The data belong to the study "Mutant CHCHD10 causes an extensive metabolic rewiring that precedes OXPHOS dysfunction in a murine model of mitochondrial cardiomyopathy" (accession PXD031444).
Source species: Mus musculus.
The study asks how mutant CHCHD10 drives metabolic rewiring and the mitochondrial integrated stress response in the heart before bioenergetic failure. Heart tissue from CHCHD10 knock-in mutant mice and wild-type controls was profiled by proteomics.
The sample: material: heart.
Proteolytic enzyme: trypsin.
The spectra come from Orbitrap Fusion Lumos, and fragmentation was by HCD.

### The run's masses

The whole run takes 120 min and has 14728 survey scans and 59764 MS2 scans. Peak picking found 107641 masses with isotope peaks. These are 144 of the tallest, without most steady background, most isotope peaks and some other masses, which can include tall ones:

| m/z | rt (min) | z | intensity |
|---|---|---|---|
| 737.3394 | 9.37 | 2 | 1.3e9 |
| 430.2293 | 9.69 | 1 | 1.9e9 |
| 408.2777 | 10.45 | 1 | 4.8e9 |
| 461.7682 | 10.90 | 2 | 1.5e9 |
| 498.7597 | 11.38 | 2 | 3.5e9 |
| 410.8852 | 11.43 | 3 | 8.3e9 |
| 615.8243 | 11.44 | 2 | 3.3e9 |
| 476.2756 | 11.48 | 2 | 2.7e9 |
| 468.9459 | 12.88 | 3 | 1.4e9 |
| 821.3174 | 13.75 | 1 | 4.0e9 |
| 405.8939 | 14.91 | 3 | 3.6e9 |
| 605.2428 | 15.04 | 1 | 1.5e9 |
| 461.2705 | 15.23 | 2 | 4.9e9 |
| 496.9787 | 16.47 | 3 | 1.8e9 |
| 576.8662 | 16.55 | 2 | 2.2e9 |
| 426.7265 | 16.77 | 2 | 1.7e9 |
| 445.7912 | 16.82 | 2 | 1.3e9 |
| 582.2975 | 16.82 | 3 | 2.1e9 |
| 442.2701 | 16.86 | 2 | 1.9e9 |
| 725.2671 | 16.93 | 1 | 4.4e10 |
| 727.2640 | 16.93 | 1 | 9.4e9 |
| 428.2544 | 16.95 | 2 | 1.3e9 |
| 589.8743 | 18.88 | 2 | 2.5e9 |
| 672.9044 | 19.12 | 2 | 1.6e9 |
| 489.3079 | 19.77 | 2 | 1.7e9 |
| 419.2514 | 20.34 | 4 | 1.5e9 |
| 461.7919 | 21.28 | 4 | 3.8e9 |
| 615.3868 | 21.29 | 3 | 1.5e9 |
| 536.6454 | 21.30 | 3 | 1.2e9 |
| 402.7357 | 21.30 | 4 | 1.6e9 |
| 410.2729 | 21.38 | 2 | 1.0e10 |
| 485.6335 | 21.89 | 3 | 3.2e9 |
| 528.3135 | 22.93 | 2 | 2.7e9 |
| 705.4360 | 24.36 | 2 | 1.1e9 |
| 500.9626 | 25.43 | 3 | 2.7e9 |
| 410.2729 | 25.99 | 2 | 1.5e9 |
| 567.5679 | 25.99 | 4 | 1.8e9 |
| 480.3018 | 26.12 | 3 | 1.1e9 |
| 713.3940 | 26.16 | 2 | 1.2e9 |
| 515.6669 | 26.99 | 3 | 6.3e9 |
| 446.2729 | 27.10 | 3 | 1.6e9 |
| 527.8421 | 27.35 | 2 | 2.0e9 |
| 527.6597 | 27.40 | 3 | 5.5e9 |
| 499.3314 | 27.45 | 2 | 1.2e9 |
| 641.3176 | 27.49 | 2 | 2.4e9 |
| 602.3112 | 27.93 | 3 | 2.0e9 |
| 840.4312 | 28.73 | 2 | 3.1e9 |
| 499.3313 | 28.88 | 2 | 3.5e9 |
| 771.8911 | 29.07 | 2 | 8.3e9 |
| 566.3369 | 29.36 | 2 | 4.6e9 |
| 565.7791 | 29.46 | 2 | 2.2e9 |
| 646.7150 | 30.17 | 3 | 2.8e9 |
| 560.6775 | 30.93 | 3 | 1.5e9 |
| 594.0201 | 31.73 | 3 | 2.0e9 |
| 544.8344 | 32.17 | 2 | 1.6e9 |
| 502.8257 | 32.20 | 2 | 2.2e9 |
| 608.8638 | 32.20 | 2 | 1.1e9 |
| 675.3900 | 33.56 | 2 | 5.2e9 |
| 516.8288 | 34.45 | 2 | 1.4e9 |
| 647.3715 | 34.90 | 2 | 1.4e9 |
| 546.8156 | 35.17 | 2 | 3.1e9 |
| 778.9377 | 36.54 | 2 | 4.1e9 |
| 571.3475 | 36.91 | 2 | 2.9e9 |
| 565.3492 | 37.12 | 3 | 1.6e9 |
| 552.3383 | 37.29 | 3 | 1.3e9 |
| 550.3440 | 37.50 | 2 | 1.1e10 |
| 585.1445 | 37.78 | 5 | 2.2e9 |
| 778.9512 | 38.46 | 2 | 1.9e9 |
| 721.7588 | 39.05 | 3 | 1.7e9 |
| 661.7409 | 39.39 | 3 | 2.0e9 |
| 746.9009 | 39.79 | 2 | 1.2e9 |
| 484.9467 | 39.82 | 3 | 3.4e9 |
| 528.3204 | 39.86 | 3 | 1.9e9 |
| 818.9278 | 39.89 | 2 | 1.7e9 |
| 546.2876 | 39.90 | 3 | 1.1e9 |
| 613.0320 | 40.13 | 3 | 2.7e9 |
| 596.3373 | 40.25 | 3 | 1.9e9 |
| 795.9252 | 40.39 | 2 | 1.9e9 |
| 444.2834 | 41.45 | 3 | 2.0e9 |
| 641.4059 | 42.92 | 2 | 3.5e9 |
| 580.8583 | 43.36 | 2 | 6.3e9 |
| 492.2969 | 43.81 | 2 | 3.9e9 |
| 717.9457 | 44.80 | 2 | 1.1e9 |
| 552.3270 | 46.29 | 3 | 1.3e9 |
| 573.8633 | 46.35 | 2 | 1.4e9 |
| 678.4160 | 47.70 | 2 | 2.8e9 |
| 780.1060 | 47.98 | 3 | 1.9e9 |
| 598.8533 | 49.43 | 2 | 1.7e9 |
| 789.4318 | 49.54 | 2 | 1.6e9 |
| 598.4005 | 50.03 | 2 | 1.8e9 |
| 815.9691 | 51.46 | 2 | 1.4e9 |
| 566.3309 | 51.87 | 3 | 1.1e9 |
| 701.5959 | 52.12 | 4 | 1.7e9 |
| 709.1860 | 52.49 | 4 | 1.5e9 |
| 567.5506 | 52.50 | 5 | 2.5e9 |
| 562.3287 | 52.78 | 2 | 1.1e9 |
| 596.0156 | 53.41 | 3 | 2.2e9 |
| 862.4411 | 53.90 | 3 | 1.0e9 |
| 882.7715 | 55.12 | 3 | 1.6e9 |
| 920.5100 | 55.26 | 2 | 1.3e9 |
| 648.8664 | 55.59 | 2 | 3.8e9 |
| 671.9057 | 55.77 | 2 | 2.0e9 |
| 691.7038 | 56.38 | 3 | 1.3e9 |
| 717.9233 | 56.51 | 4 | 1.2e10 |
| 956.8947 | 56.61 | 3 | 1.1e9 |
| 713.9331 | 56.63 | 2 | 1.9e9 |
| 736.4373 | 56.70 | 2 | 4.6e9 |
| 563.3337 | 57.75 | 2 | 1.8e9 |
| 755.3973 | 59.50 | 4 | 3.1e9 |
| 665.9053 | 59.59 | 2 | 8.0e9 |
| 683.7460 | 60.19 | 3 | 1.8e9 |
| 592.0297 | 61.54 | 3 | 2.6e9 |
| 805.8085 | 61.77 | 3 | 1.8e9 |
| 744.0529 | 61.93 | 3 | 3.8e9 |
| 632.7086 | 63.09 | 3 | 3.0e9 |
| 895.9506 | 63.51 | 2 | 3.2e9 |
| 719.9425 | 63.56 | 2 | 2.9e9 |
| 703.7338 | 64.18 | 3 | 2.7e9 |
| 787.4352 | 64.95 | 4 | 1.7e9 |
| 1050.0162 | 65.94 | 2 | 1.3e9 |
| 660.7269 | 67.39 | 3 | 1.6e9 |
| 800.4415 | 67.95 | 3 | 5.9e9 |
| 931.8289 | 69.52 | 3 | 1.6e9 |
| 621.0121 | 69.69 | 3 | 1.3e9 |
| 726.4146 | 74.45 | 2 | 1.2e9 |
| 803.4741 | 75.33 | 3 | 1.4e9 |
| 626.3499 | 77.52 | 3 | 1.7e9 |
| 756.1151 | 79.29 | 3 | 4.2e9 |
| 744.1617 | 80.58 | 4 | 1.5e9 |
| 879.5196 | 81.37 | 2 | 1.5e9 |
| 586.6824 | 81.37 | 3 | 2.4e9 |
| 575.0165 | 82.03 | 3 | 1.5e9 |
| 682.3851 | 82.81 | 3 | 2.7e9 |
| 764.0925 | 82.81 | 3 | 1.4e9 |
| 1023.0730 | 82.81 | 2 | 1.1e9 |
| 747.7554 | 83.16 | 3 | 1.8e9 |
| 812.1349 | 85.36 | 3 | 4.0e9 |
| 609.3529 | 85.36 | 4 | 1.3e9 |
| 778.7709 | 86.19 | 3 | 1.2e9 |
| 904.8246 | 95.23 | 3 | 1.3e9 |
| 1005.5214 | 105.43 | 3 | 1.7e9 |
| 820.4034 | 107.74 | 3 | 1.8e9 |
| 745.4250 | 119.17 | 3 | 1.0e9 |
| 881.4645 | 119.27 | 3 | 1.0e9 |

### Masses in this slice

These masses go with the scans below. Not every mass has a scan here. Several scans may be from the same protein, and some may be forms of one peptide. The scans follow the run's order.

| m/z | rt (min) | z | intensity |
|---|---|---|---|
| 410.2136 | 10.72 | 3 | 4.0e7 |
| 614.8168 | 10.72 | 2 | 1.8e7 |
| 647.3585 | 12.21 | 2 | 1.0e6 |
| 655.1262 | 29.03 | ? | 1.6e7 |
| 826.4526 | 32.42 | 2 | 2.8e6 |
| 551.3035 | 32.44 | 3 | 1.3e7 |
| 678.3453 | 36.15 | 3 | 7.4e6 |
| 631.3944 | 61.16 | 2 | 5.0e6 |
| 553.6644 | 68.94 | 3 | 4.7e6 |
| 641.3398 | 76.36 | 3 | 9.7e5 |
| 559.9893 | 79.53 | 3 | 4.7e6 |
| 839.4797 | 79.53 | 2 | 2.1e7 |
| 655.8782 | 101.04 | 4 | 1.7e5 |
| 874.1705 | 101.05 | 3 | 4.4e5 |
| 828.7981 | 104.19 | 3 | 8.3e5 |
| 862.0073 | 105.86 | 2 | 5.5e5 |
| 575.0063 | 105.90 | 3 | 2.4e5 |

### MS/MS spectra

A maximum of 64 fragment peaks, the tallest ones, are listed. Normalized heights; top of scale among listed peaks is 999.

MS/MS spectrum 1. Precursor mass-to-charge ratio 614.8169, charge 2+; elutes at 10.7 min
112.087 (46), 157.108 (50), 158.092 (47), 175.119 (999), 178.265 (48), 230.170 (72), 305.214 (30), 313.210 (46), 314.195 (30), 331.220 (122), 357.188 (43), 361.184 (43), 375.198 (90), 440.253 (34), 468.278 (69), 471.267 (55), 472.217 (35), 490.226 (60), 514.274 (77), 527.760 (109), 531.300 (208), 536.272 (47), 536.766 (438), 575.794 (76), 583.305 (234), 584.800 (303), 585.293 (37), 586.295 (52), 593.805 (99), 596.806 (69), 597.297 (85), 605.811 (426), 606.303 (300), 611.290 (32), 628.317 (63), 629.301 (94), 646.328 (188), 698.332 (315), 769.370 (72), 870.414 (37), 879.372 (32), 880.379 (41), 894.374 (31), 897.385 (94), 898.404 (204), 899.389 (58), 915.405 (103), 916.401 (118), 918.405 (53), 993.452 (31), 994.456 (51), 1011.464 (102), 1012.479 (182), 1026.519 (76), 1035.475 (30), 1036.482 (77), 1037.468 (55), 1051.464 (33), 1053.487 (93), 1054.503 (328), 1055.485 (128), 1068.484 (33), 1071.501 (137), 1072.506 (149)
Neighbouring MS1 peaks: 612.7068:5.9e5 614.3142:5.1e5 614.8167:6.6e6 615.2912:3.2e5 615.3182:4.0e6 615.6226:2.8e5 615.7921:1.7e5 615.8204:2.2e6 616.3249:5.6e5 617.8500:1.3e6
Rank 1: (tmtpro)-YDDAERR
Confidence: almost certain
From: Elongation factor 1-delta (Eef1d, P57776)
Marked peaks: 112.087 = immonium R-NH3 | 157.108 = y(1)-H2O | 158.092 = y(1)-NH3 | 175.119 = y(1) | 305.214 = cleaved tag | 313.210 = y(2)-H2O | 314.195 = y(2)-NH3 | 331.220 = y(2) | 357.188 = int. AER | 468.278 = b(1) | 472.217 = int. DAER | 514.274 = y(4)-NH3 | 527.760 = b(6)++ | 531.300 = y(4) | 583.305 = b(2) | 605.811 = p-H2O++ | 606.303 = p-NH3++ | 628.317 = y(5)-H2O | 629.301 = y(5)-NH3 | 646.328 = y(5) | 698.332 = b(3) | 769.370 = b(4) | 870.414 = a(5) | 898.404 = b(5)

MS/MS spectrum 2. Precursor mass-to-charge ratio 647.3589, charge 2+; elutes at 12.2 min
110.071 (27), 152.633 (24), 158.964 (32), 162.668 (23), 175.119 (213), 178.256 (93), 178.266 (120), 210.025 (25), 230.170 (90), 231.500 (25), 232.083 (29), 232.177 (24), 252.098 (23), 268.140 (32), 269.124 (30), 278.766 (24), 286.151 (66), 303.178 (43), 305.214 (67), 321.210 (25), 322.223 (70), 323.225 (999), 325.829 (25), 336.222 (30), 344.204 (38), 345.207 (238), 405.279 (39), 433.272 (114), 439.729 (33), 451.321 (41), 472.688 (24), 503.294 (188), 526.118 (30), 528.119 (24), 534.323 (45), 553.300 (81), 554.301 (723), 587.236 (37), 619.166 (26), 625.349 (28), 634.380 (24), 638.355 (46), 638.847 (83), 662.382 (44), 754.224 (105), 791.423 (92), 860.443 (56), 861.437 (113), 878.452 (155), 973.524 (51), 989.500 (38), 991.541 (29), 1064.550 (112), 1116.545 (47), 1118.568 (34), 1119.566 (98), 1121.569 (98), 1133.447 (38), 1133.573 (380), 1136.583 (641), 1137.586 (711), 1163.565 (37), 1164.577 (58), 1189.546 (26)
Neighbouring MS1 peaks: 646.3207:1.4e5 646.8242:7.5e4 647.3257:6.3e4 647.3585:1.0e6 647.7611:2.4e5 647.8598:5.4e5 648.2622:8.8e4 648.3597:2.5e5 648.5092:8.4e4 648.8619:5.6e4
Rank 1: (tmtpro)-QTQESIQR
Confidence: almost certain
From: Putative monooxygenase p33MONOX (P33monox, Q9DBN4)
Marked peaks: 175.119 = y(1) | 286.151 = y(2)-NH3 | 303.178 = y(2) | 305.214 = cleaved tag | 405.279 = a(1) | 433.272 = b(1) | 503.294 = y(4) | 534.323 = b(2) | 634.380 = a(3) | 638.355 = p-H2O++ | 638.847 = p-NH3++ | 662.382 = b(3) | 791.423 = b(4) | 860.443 = b(5)-H2O | 861.437 = y(7) | 878.452 = b(5) | 973.524 = b(6)-H2O | 991.541 = b(6)

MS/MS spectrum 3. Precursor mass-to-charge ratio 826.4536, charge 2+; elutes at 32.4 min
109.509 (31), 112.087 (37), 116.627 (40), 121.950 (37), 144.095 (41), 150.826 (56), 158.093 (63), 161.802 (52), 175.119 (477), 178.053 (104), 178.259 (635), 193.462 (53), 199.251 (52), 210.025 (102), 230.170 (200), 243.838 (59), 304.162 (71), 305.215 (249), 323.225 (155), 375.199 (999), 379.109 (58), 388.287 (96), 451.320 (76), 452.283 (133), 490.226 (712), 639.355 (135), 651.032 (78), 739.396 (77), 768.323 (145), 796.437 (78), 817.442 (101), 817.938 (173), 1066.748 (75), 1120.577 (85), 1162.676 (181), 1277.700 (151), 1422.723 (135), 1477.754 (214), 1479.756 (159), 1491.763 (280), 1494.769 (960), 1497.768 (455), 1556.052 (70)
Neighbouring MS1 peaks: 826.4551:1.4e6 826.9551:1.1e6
Rank 1: (tmtpro)-FK(tmtpro)YDDAER
Confidence: almost certain
From: Elongation factor 1-delta (Eef1d, P57776)
Marked peaks: 112.087 = immonium R-NH3 | 158.093 = y(1)-NH3 | 175.119 = y(1) | 304.162 = y(2) | 305.215 = cleaved tag | 375.199 = y(3) | 452.283 = b(1) | 490.226 = y(4) | 639.355 = b(5)++ | 739.396 = b(7)++ | 768.323 = y(6) | 817.442 = p-H2O++ | 817.938 = p-NH3++ | 1162.676 = b(4) | 1277.700 = b(5)

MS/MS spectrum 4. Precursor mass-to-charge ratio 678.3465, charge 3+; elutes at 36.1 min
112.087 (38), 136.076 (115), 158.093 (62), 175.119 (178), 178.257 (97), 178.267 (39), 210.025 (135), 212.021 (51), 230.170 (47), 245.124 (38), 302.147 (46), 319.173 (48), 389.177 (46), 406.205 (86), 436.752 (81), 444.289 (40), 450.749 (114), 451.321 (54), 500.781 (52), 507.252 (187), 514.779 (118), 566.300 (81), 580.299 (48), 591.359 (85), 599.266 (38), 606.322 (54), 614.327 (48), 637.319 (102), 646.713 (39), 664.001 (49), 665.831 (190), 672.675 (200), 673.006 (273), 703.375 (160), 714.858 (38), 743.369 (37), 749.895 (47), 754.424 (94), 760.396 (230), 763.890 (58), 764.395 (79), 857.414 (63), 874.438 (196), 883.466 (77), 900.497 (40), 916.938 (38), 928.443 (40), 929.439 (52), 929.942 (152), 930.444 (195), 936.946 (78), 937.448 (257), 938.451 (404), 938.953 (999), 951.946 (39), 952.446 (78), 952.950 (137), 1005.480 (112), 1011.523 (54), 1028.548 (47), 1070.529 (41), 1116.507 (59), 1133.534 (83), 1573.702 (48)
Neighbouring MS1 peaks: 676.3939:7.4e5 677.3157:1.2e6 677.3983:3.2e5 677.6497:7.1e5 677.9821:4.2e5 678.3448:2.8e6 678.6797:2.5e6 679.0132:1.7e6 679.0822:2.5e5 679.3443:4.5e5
Rank 1: (tmtpro)-RFYEQMNGPVTSGSR
Confidence: almost certain
From: Elongation factor 1-delta (Eef1d, P57776)
Marked peaks: 112.087 = immonium R-NH3 | 136.076 = immonium Y | 158.093 = y(1)-NH3 | 175.119 = y(1) | 245.124 = y(2)-NH3 | 302.147 = y(3)-NH3 | 319.173 = y(3) | 389.177 = y(4)-NH3 | 406.205 = y(4) | 450.749 = b(4)++ | 507.252 = y(5) | 514.779 = b(5)++ | 580.299 = b(6)++ | 591.359 = b(2)-NH3 | 606.322 = y(6) | 637.319 = b(7)++ | 665.831 = b(8)++ | 672.675 = p-NH3+++ | 673.006 = p-NH3+++ iso1 | 703.375 = y(7) | 743.369 = y(8)-NH3 | 754.424 = b(3)-NH3 | 760.396 = y(8) | 763.890 = b(10)++ | 764.395 = b(10)++ iso1 | 857.414 = y(9)-NH3 | 874.438 = y(9) | 883.466 = b(4)-NH3 | 900.497 = b(4) | 1005.480 = y(10) | 1011.523 = b(5)-NH3 | 1028.548 = b(5) | 1116.507 = y(11)-NH3 | 1133.534 = y(11)

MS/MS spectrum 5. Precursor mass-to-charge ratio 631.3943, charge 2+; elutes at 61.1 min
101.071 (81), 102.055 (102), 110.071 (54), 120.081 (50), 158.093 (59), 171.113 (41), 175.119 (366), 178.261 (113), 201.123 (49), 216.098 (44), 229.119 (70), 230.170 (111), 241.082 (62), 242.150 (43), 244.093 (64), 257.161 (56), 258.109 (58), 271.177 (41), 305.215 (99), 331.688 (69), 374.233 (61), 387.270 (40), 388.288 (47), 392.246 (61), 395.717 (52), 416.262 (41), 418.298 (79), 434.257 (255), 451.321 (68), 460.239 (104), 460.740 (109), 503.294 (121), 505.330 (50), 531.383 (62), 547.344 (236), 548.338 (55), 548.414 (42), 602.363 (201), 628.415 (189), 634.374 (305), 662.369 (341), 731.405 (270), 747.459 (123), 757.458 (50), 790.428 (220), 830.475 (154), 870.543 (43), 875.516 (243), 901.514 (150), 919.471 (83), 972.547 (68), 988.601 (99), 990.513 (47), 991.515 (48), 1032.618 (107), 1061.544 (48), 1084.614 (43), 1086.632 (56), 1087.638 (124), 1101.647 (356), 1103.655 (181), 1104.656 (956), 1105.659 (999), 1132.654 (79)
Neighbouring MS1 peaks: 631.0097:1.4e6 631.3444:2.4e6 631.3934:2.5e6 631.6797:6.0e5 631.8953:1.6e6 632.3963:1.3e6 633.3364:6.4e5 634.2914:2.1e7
Rank 1: (tmtpro)-SIELQLVR
Confidence: almost certain
From: Vacuolar protein sorting-associated protein 26C (Vps26c, O35075)
Marked peaks: 101.071 = immonium Q | 102.055 = immonium E | 158.093 = y(1)-NH3 | 175.119 = y(1) | 257.161 = y(2)-NH3 | 305.215 = cleaved tag | 387.270 = y(3) | 392.246 = b(1) | 505.330 = b(2) | 628.415 = y(5) | 634.374 = b(3) | 747.459 = b(4) | 757.458 = y(6) | 870.543 = y(7) | 875.516 = b(5) | 988.601 = b(6)
Another precursor seems to contribute: (tmtpro)-EIDQEAAVEVSQLR (3+, m/z 631.01): 416.262 = y(3) | 503.294 = y(4) | 547.344 = b(2) | 602.363 = y(5) | 662.369 = b(3) | 731.405 = y(6) | 790.428 = b(4) | 830.475 = y(7) | 901.514 = y(8) | 919.471 = b(5) | 972.547 = y(9) | 990.513 = b(6) | 1061.544 = b(7)

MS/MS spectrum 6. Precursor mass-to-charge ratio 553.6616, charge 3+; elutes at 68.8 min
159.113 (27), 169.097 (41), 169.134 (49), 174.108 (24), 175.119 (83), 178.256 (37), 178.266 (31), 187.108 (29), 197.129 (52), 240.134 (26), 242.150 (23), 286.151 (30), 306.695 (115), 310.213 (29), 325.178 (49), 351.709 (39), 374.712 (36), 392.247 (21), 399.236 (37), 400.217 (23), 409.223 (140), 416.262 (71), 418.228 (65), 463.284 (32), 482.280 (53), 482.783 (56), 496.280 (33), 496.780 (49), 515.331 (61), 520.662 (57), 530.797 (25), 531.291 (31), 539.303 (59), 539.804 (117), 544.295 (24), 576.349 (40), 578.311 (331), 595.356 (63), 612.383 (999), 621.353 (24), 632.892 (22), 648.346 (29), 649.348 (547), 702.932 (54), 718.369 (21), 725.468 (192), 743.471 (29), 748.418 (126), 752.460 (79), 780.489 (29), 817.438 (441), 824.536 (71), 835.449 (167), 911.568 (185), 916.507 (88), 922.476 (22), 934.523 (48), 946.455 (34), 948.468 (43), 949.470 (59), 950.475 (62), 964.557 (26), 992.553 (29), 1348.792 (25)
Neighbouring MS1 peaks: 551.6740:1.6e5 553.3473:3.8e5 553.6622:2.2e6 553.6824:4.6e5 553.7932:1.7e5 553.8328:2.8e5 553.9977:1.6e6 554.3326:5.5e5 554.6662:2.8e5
Rank 1: (tmtpro)-SADAVSVIPVLQR
Confidence: highly likely
From: ADP-sugar pyrophosphatase (Nudt5, Q9JKX6)
Marked peaks: 159.113 = int. VS-CO | 169.097 = int. VS-H2O | 169.134 = int. PV-CO | 175.119 = y(1) | 187.108 = int. VS | 197.129 = int. PV | 242.150 = int. LQ | 286.151 = y(2)-NH3 | 306.695 = y(5)++ | 310.213 = int. VIP | 392.247 = b(1) | 399.236 = y(3)-NH3 | 416.262 = y(3) | 463.284 = b(2) | 515.331 = y(4) | 578.311 = b(3) | 595.356 = y(5)-NH3 | 612.383 = y(5) | 621.353 = a(4) | 649.348 = b(4) | 725.468 = y(6) | 748.418 = b(5) | 817.438 = b(6)-H2O | 824.536 = y(7) | 835.449 = b(6) | 911.568 = y(8) | 916.507 = b(7)-H2O | 934.523 = b(7)

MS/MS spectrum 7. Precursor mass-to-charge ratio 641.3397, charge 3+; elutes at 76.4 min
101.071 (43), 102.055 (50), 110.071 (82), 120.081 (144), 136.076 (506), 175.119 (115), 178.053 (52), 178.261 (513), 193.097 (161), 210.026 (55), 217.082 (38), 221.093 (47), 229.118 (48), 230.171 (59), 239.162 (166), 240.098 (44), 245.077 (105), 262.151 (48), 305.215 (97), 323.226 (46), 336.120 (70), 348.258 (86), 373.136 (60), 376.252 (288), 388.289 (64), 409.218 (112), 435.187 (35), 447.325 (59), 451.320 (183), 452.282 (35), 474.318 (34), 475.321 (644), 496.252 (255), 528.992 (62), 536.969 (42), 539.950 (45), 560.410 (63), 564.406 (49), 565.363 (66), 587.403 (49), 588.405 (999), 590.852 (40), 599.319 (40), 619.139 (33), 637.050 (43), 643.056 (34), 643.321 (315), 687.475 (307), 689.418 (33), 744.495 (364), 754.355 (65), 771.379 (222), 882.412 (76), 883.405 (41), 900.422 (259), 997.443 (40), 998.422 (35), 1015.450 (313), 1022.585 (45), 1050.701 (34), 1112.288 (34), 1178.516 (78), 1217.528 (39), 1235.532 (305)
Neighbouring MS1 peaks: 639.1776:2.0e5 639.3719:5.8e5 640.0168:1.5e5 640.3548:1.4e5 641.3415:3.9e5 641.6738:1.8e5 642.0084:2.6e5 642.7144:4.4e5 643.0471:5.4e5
Rank 1: (tmtpro)-AVLVGYDEQFSFSR
Confidence: almost certain
From: Chronophin (Pdxp, P60487)
Marked peaks: 101.071 = immonium Q | 102.055 = immonium E | 120.081 = immonium F | 136.076 = immonium Y | 175.119 = y(1) | 193.097 = int. GY-CO | 217.082 = int. DE-CO | 221.093 = int. GY | 245.077 = int. DE | 262.151 = y(2) | 305.215 = cleaved tag | 336.120 = int. GYD | 348.258 = a(1) | 373.136 = int. DEQ | 376.252 = b(1) | 409.218 = y(3) | 435.187 = int. VGYD | 447.325 = a(2) | 475.321 = b(2) | 496.252 = y(4) | 560.410 = a(3) | 588.405 = b(3) | 643.321 = y(5) | 687.475 = b(4) | 744.495 = b(5) | 754.355 = y(6)-NH3 | 771.379 = y(6) | 882.412 = y(7)-H2O | 900.422 = y(7) | 997.443 = y(8)-H2O | 998.422 = y(8)-NH3 | 1015.450 = y(8) | 1022.585 = b(7) | 1178.516 = y(9) | 1217.528 = y(10)-H2O | 1235.532 = y(10)

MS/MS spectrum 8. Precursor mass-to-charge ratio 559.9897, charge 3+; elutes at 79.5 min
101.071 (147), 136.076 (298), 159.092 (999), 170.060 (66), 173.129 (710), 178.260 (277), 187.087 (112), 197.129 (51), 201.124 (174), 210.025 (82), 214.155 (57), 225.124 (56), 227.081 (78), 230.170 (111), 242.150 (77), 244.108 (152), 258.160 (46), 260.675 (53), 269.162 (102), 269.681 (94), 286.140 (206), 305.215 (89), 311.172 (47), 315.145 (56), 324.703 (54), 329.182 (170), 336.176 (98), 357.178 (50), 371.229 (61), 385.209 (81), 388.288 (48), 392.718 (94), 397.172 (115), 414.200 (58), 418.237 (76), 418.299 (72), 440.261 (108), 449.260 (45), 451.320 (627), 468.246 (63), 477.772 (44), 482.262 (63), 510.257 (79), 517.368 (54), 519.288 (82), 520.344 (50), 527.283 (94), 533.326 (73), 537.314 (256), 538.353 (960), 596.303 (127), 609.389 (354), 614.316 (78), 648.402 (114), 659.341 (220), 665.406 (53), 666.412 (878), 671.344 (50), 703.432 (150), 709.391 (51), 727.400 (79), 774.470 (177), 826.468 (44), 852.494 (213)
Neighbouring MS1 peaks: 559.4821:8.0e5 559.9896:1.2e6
Rank 1: SIQLDGLVWGASK(tmtpro)
Confidence: almost certain
From: Elongation factor 1-delta (Eef1d, P57776)
Marked peaks: 101.071 = immonium Q | 159.092 = immonium W | 173.129 = a(2) | 201.124 = b(2) | 214.155 = int. IQ-CO | 242.150 = int. IQ | 244.108 = int. WG | 260.675 = y(2)-H2O++ | 269.681 = y(2)++ | 286.140 = int. LDG | 305.215 = cleaved tag | 311.172 = b(3)-H2O | 315.145 = int. WGA | 324.703 = y(4)-H2O++ | 329.182 = b(3) | 357.178 = int. QLD | 385.209 = int. DGLV | 414.200 = int. QLDG | 418.237 = y(5)-NH3++ | 451.320 = y(1) | 520.344 = y(2)-H2O | 538.353 = y(2) | 596.303 = b(6)-H2O | 609.389 = y(3) | 614.316 = b(6) | 648.402 = y(4)-H2O | 666.412 = y(4) | 709.391 = b(7)-H2O | 727.400 = b(7) | 826.468 = b(8) | 852.494 = y(5)

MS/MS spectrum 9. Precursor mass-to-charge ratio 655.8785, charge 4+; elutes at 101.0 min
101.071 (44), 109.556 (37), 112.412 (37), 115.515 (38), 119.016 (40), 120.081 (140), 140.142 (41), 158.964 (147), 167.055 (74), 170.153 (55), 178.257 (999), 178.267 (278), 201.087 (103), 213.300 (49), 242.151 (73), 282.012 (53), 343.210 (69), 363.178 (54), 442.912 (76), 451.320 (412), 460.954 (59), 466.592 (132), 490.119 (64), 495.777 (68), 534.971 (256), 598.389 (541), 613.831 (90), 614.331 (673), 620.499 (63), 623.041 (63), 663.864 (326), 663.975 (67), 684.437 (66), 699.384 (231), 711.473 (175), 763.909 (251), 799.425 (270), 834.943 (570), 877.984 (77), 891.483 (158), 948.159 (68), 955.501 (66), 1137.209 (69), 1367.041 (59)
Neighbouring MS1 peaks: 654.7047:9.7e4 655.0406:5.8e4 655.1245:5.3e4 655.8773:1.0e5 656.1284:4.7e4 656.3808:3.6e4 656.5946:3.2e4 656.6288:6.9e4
Rank 1: (tmtpro)-MDDEK(tmtpro)VAEAALQIFK(tmtpro)
Confidence: almost certain
From: Sister chromatid cohesion protein PDS5 homolog B (Pds5b, Q4VA53)
Marked peaks: 101.071 = immonium Q | 120.081 = immonium F | 201.087 = int. AE | 242.151 = int. LQ | 451.320 = y(1) | 598.389 = y(2) | 614.331 = b(5)++ | 663.864 = b(6)++ | 699.384 = b(7)++ | 711.473 = y(3) | 763.909 = b(8)++ | 799.425 = b(9)++ | 834.943 = b(10)++ | 891.483 = b(11)++

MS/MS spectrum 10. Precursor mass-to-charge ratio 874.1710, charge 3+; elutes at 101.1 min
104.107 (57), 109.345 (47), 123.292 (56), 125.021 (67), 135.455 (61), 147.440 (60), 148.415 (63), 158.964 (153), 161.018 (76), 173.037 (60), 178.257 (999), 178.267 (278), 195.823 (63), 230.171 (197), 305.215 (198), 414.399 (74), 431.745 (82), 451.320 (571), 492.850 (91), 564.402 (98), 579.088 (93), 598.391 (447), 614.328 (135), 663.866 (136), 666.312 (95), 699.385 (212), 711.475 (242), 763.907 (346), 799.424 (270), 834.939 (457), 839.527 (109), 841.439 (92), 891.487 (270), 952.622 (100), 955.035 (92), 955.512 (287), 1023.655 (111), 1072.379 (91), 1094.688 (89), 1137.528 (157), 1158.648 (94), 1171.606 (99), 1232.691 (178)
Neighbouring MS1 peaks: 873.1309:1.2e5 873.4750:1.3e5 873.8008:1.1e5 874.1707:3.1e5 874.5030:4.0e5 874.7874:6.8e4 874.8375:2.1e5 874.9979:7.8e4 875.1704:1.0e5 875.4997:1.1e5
Same neutral mass as scan 9, in a different charge state and at about the same time. Recurring here: scan 9's b(7)++, b(8)++, b(9)++, b(10)++, b(11)++, y(1), y(2) and y(3).
Rank 1: (tmtpro)-MDDEK(tmtpro)VAEAALQIFK(tmtpro)
Confidence: almost certain
From: Sister chromatid cohesion protein PDS5 homolog B (Pds5b, Q4VA53)
Marked peaks: 305.215 = cleaved tag | 451.320 = y(1) | 598.391 = y(2) | 614.328 = b(5)++ | 663.866 = b(6)++ | 666.312 = b(3) | 699.385 = b(7)++ | 711.475 = y(3) | 763.907 = b(8)++ | 799.424 = b(9)++ | 834.939 = b(10)++ | 839.527 = y(4) | 891.487 = b(11)++ | 952.622 = y(5) | 955.512 = b(12)++ | 1023.655 = y(6) | 1094.688 = y(7)

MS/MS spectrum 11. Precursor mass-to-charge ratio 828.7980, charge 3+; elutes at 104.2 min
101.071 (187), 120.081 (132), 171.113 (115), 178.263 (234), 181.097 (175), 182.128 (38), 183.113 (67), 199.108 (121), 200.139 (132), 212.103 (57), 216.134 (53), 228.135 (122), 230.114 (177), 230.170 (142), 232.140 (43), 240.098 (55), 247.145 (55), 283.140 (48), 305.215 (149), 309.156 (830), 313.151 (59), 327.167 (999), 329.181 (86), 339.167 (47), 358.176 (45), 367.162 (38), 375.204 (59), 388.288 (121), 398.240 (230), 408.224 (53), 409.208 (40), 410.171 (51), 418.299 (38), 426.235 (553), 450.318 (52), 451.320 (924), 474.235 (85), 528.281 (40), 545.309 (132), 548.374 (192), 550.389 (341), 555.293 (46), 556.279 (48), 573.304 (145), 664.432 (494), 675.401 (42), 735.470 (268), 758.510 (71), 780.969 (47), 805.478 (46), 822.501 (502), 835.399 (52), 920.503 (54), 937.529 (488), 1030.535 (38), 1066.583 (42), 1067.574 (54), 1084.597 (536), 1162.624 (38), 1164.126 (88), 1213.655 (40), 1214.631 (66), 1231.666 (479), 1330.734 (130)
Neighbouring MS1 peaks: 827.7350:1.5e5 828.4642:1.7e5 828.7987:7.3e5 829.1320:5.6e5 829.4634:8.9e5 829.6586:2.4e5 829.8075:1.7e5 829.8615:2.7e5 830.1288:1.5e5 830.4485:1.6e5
Rank 1: (tmtpro)-LEAQK(tmtpro)FEAWLAEVEGR
Confidence: about even
From: Formin-binding protein 1 (Fnbp1, Q80TY0), if the peptide is right
Marked peaks: 101.071 = immonium Q | 120.081 = immonium F | 181.097 = y(3)++ | 232.140 = y(2) | 305.215 = cleaved tag | 418.299 = b(1) | 1030.535 = y(9)

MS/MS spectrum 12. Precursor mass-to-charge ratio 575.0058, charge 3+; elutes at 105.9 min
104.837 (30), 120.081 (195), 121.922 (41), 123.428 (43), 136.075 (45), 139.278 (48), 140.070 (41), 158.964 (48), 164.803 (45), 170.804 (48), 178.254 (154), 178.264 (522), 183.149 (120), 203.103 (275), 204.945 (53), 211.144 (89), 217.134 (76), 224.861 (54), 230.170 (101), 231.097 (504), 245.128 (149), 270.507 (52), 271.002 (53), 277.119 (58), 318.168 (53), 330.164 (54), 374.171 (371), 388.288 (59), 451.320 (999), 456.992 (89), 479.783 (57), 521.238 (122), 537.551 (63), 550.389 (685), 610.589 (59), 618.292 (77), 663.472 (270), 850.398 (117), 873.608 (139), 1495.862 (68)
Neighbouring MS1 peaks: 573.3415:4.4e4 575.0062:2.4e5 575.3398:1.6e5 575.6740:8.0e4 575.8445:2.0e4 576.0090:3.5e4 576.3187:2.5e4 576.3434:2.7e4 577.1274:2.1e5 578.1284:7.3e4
Rank 1: TEVPFEFPLLVK(tmtpro)
Confidence: almost certain
From: Vacuolar protein sorting-associated protein 26C (Vps26c, O35075)
Marked peaks: 120.081 = immonium F | 183.149 = int. PL-CO | 203.103 = a(2) | 211.144 = int. PL | 217.134 = int. PF-CO | 231.097 = b(2) | 245.128 = int. PF | 277.119 = int. FE | 330.164 = b(3) | 374.171 = int. PFE | 451.320 = y(1) | 521.238 = int. PFEF | 550.389 = y(2) | 618.292 = int. PFEFP | 663.472 = y(3) | 850.398 = b(7) | 873.608 = y(5)

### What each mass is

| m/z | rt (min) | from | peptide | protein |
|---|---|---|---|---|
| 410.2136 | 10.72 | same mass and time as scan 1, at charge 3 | (tmtpro)-YDDAERR | Eef1d |
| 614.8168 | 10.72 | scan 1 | (tmtpro)-YDDAERR | Eef1d |
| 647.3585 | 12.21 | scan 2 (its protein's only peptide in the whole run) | (tmtpro)-QTQESIQR | P33monox (rests on one peptide) |
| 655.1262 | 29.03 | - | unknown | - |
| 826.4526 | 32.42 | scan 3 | (tmtpro)-FK(tmtpro)YDDAER | Eef1d |
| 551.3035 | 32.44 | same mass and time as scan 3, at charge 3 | (tmtpro)-FK(tmtpro)YDDAER | Eef1d |
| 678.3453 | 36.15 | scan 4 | (tmtpro)-RFYEQMNGPVTSGSR | Eef1d |
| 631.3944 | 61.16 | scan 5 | (tmtpro)-SIELQLVR | Vps26c |
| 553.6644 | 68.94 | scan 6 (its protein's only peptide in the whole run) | (tmtpro)-SADAVSVIPVLQR | Nudt5 (rests on one peptide) |
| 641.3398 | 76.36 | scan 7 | (tmtpro)-AVLVGYDEQFSFSR | Pdxp |
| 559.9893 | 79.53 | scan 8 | SIQLDGLVWGASK(tmtpro) | Eef1d |
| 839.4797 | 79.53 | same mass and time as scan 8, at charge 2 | SIQLDGLVWGASK(tmtpro) | Eef1d |
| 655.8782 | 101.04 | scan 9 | (tmtpro)-MDDEK(tmtpro)VAEAALQIFK(tmtpro) | Pds5b |
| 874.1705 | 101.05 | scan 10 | (tmtpro)-MDDEK(tmtpro)VAEAALQIFK(tmtpro) | Pds5b |
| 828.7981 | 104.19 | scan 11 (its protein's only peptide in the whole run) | (tmtpro)-LEAQK(tmtpro)FEAWLAEVEGR (uncertain) | Fnbp1, if the peptide is right (rests on one peptide) |
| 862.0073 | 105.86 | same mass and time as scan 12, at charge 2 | TEVPFEFPLLVK(tmtpro) | Vps26c |
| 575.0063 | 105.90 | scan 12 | TEVPFEFPLLVK(tmtpro) | Vps26c |

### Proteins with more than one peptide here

- Scans 1, 3, 4 and 8: 4 peptides of Elongation factor 1-delta (Eef1d, P57776). These scans cover residues 16-38 and 220-232 of its 281 residues.
- Scans 5 and 12: 2 peptides of Vacuolar protein sorting-associated protein 26C (Vps26c, O35075). These scans cover residues 89-100 and 208-215 of its 297 residues.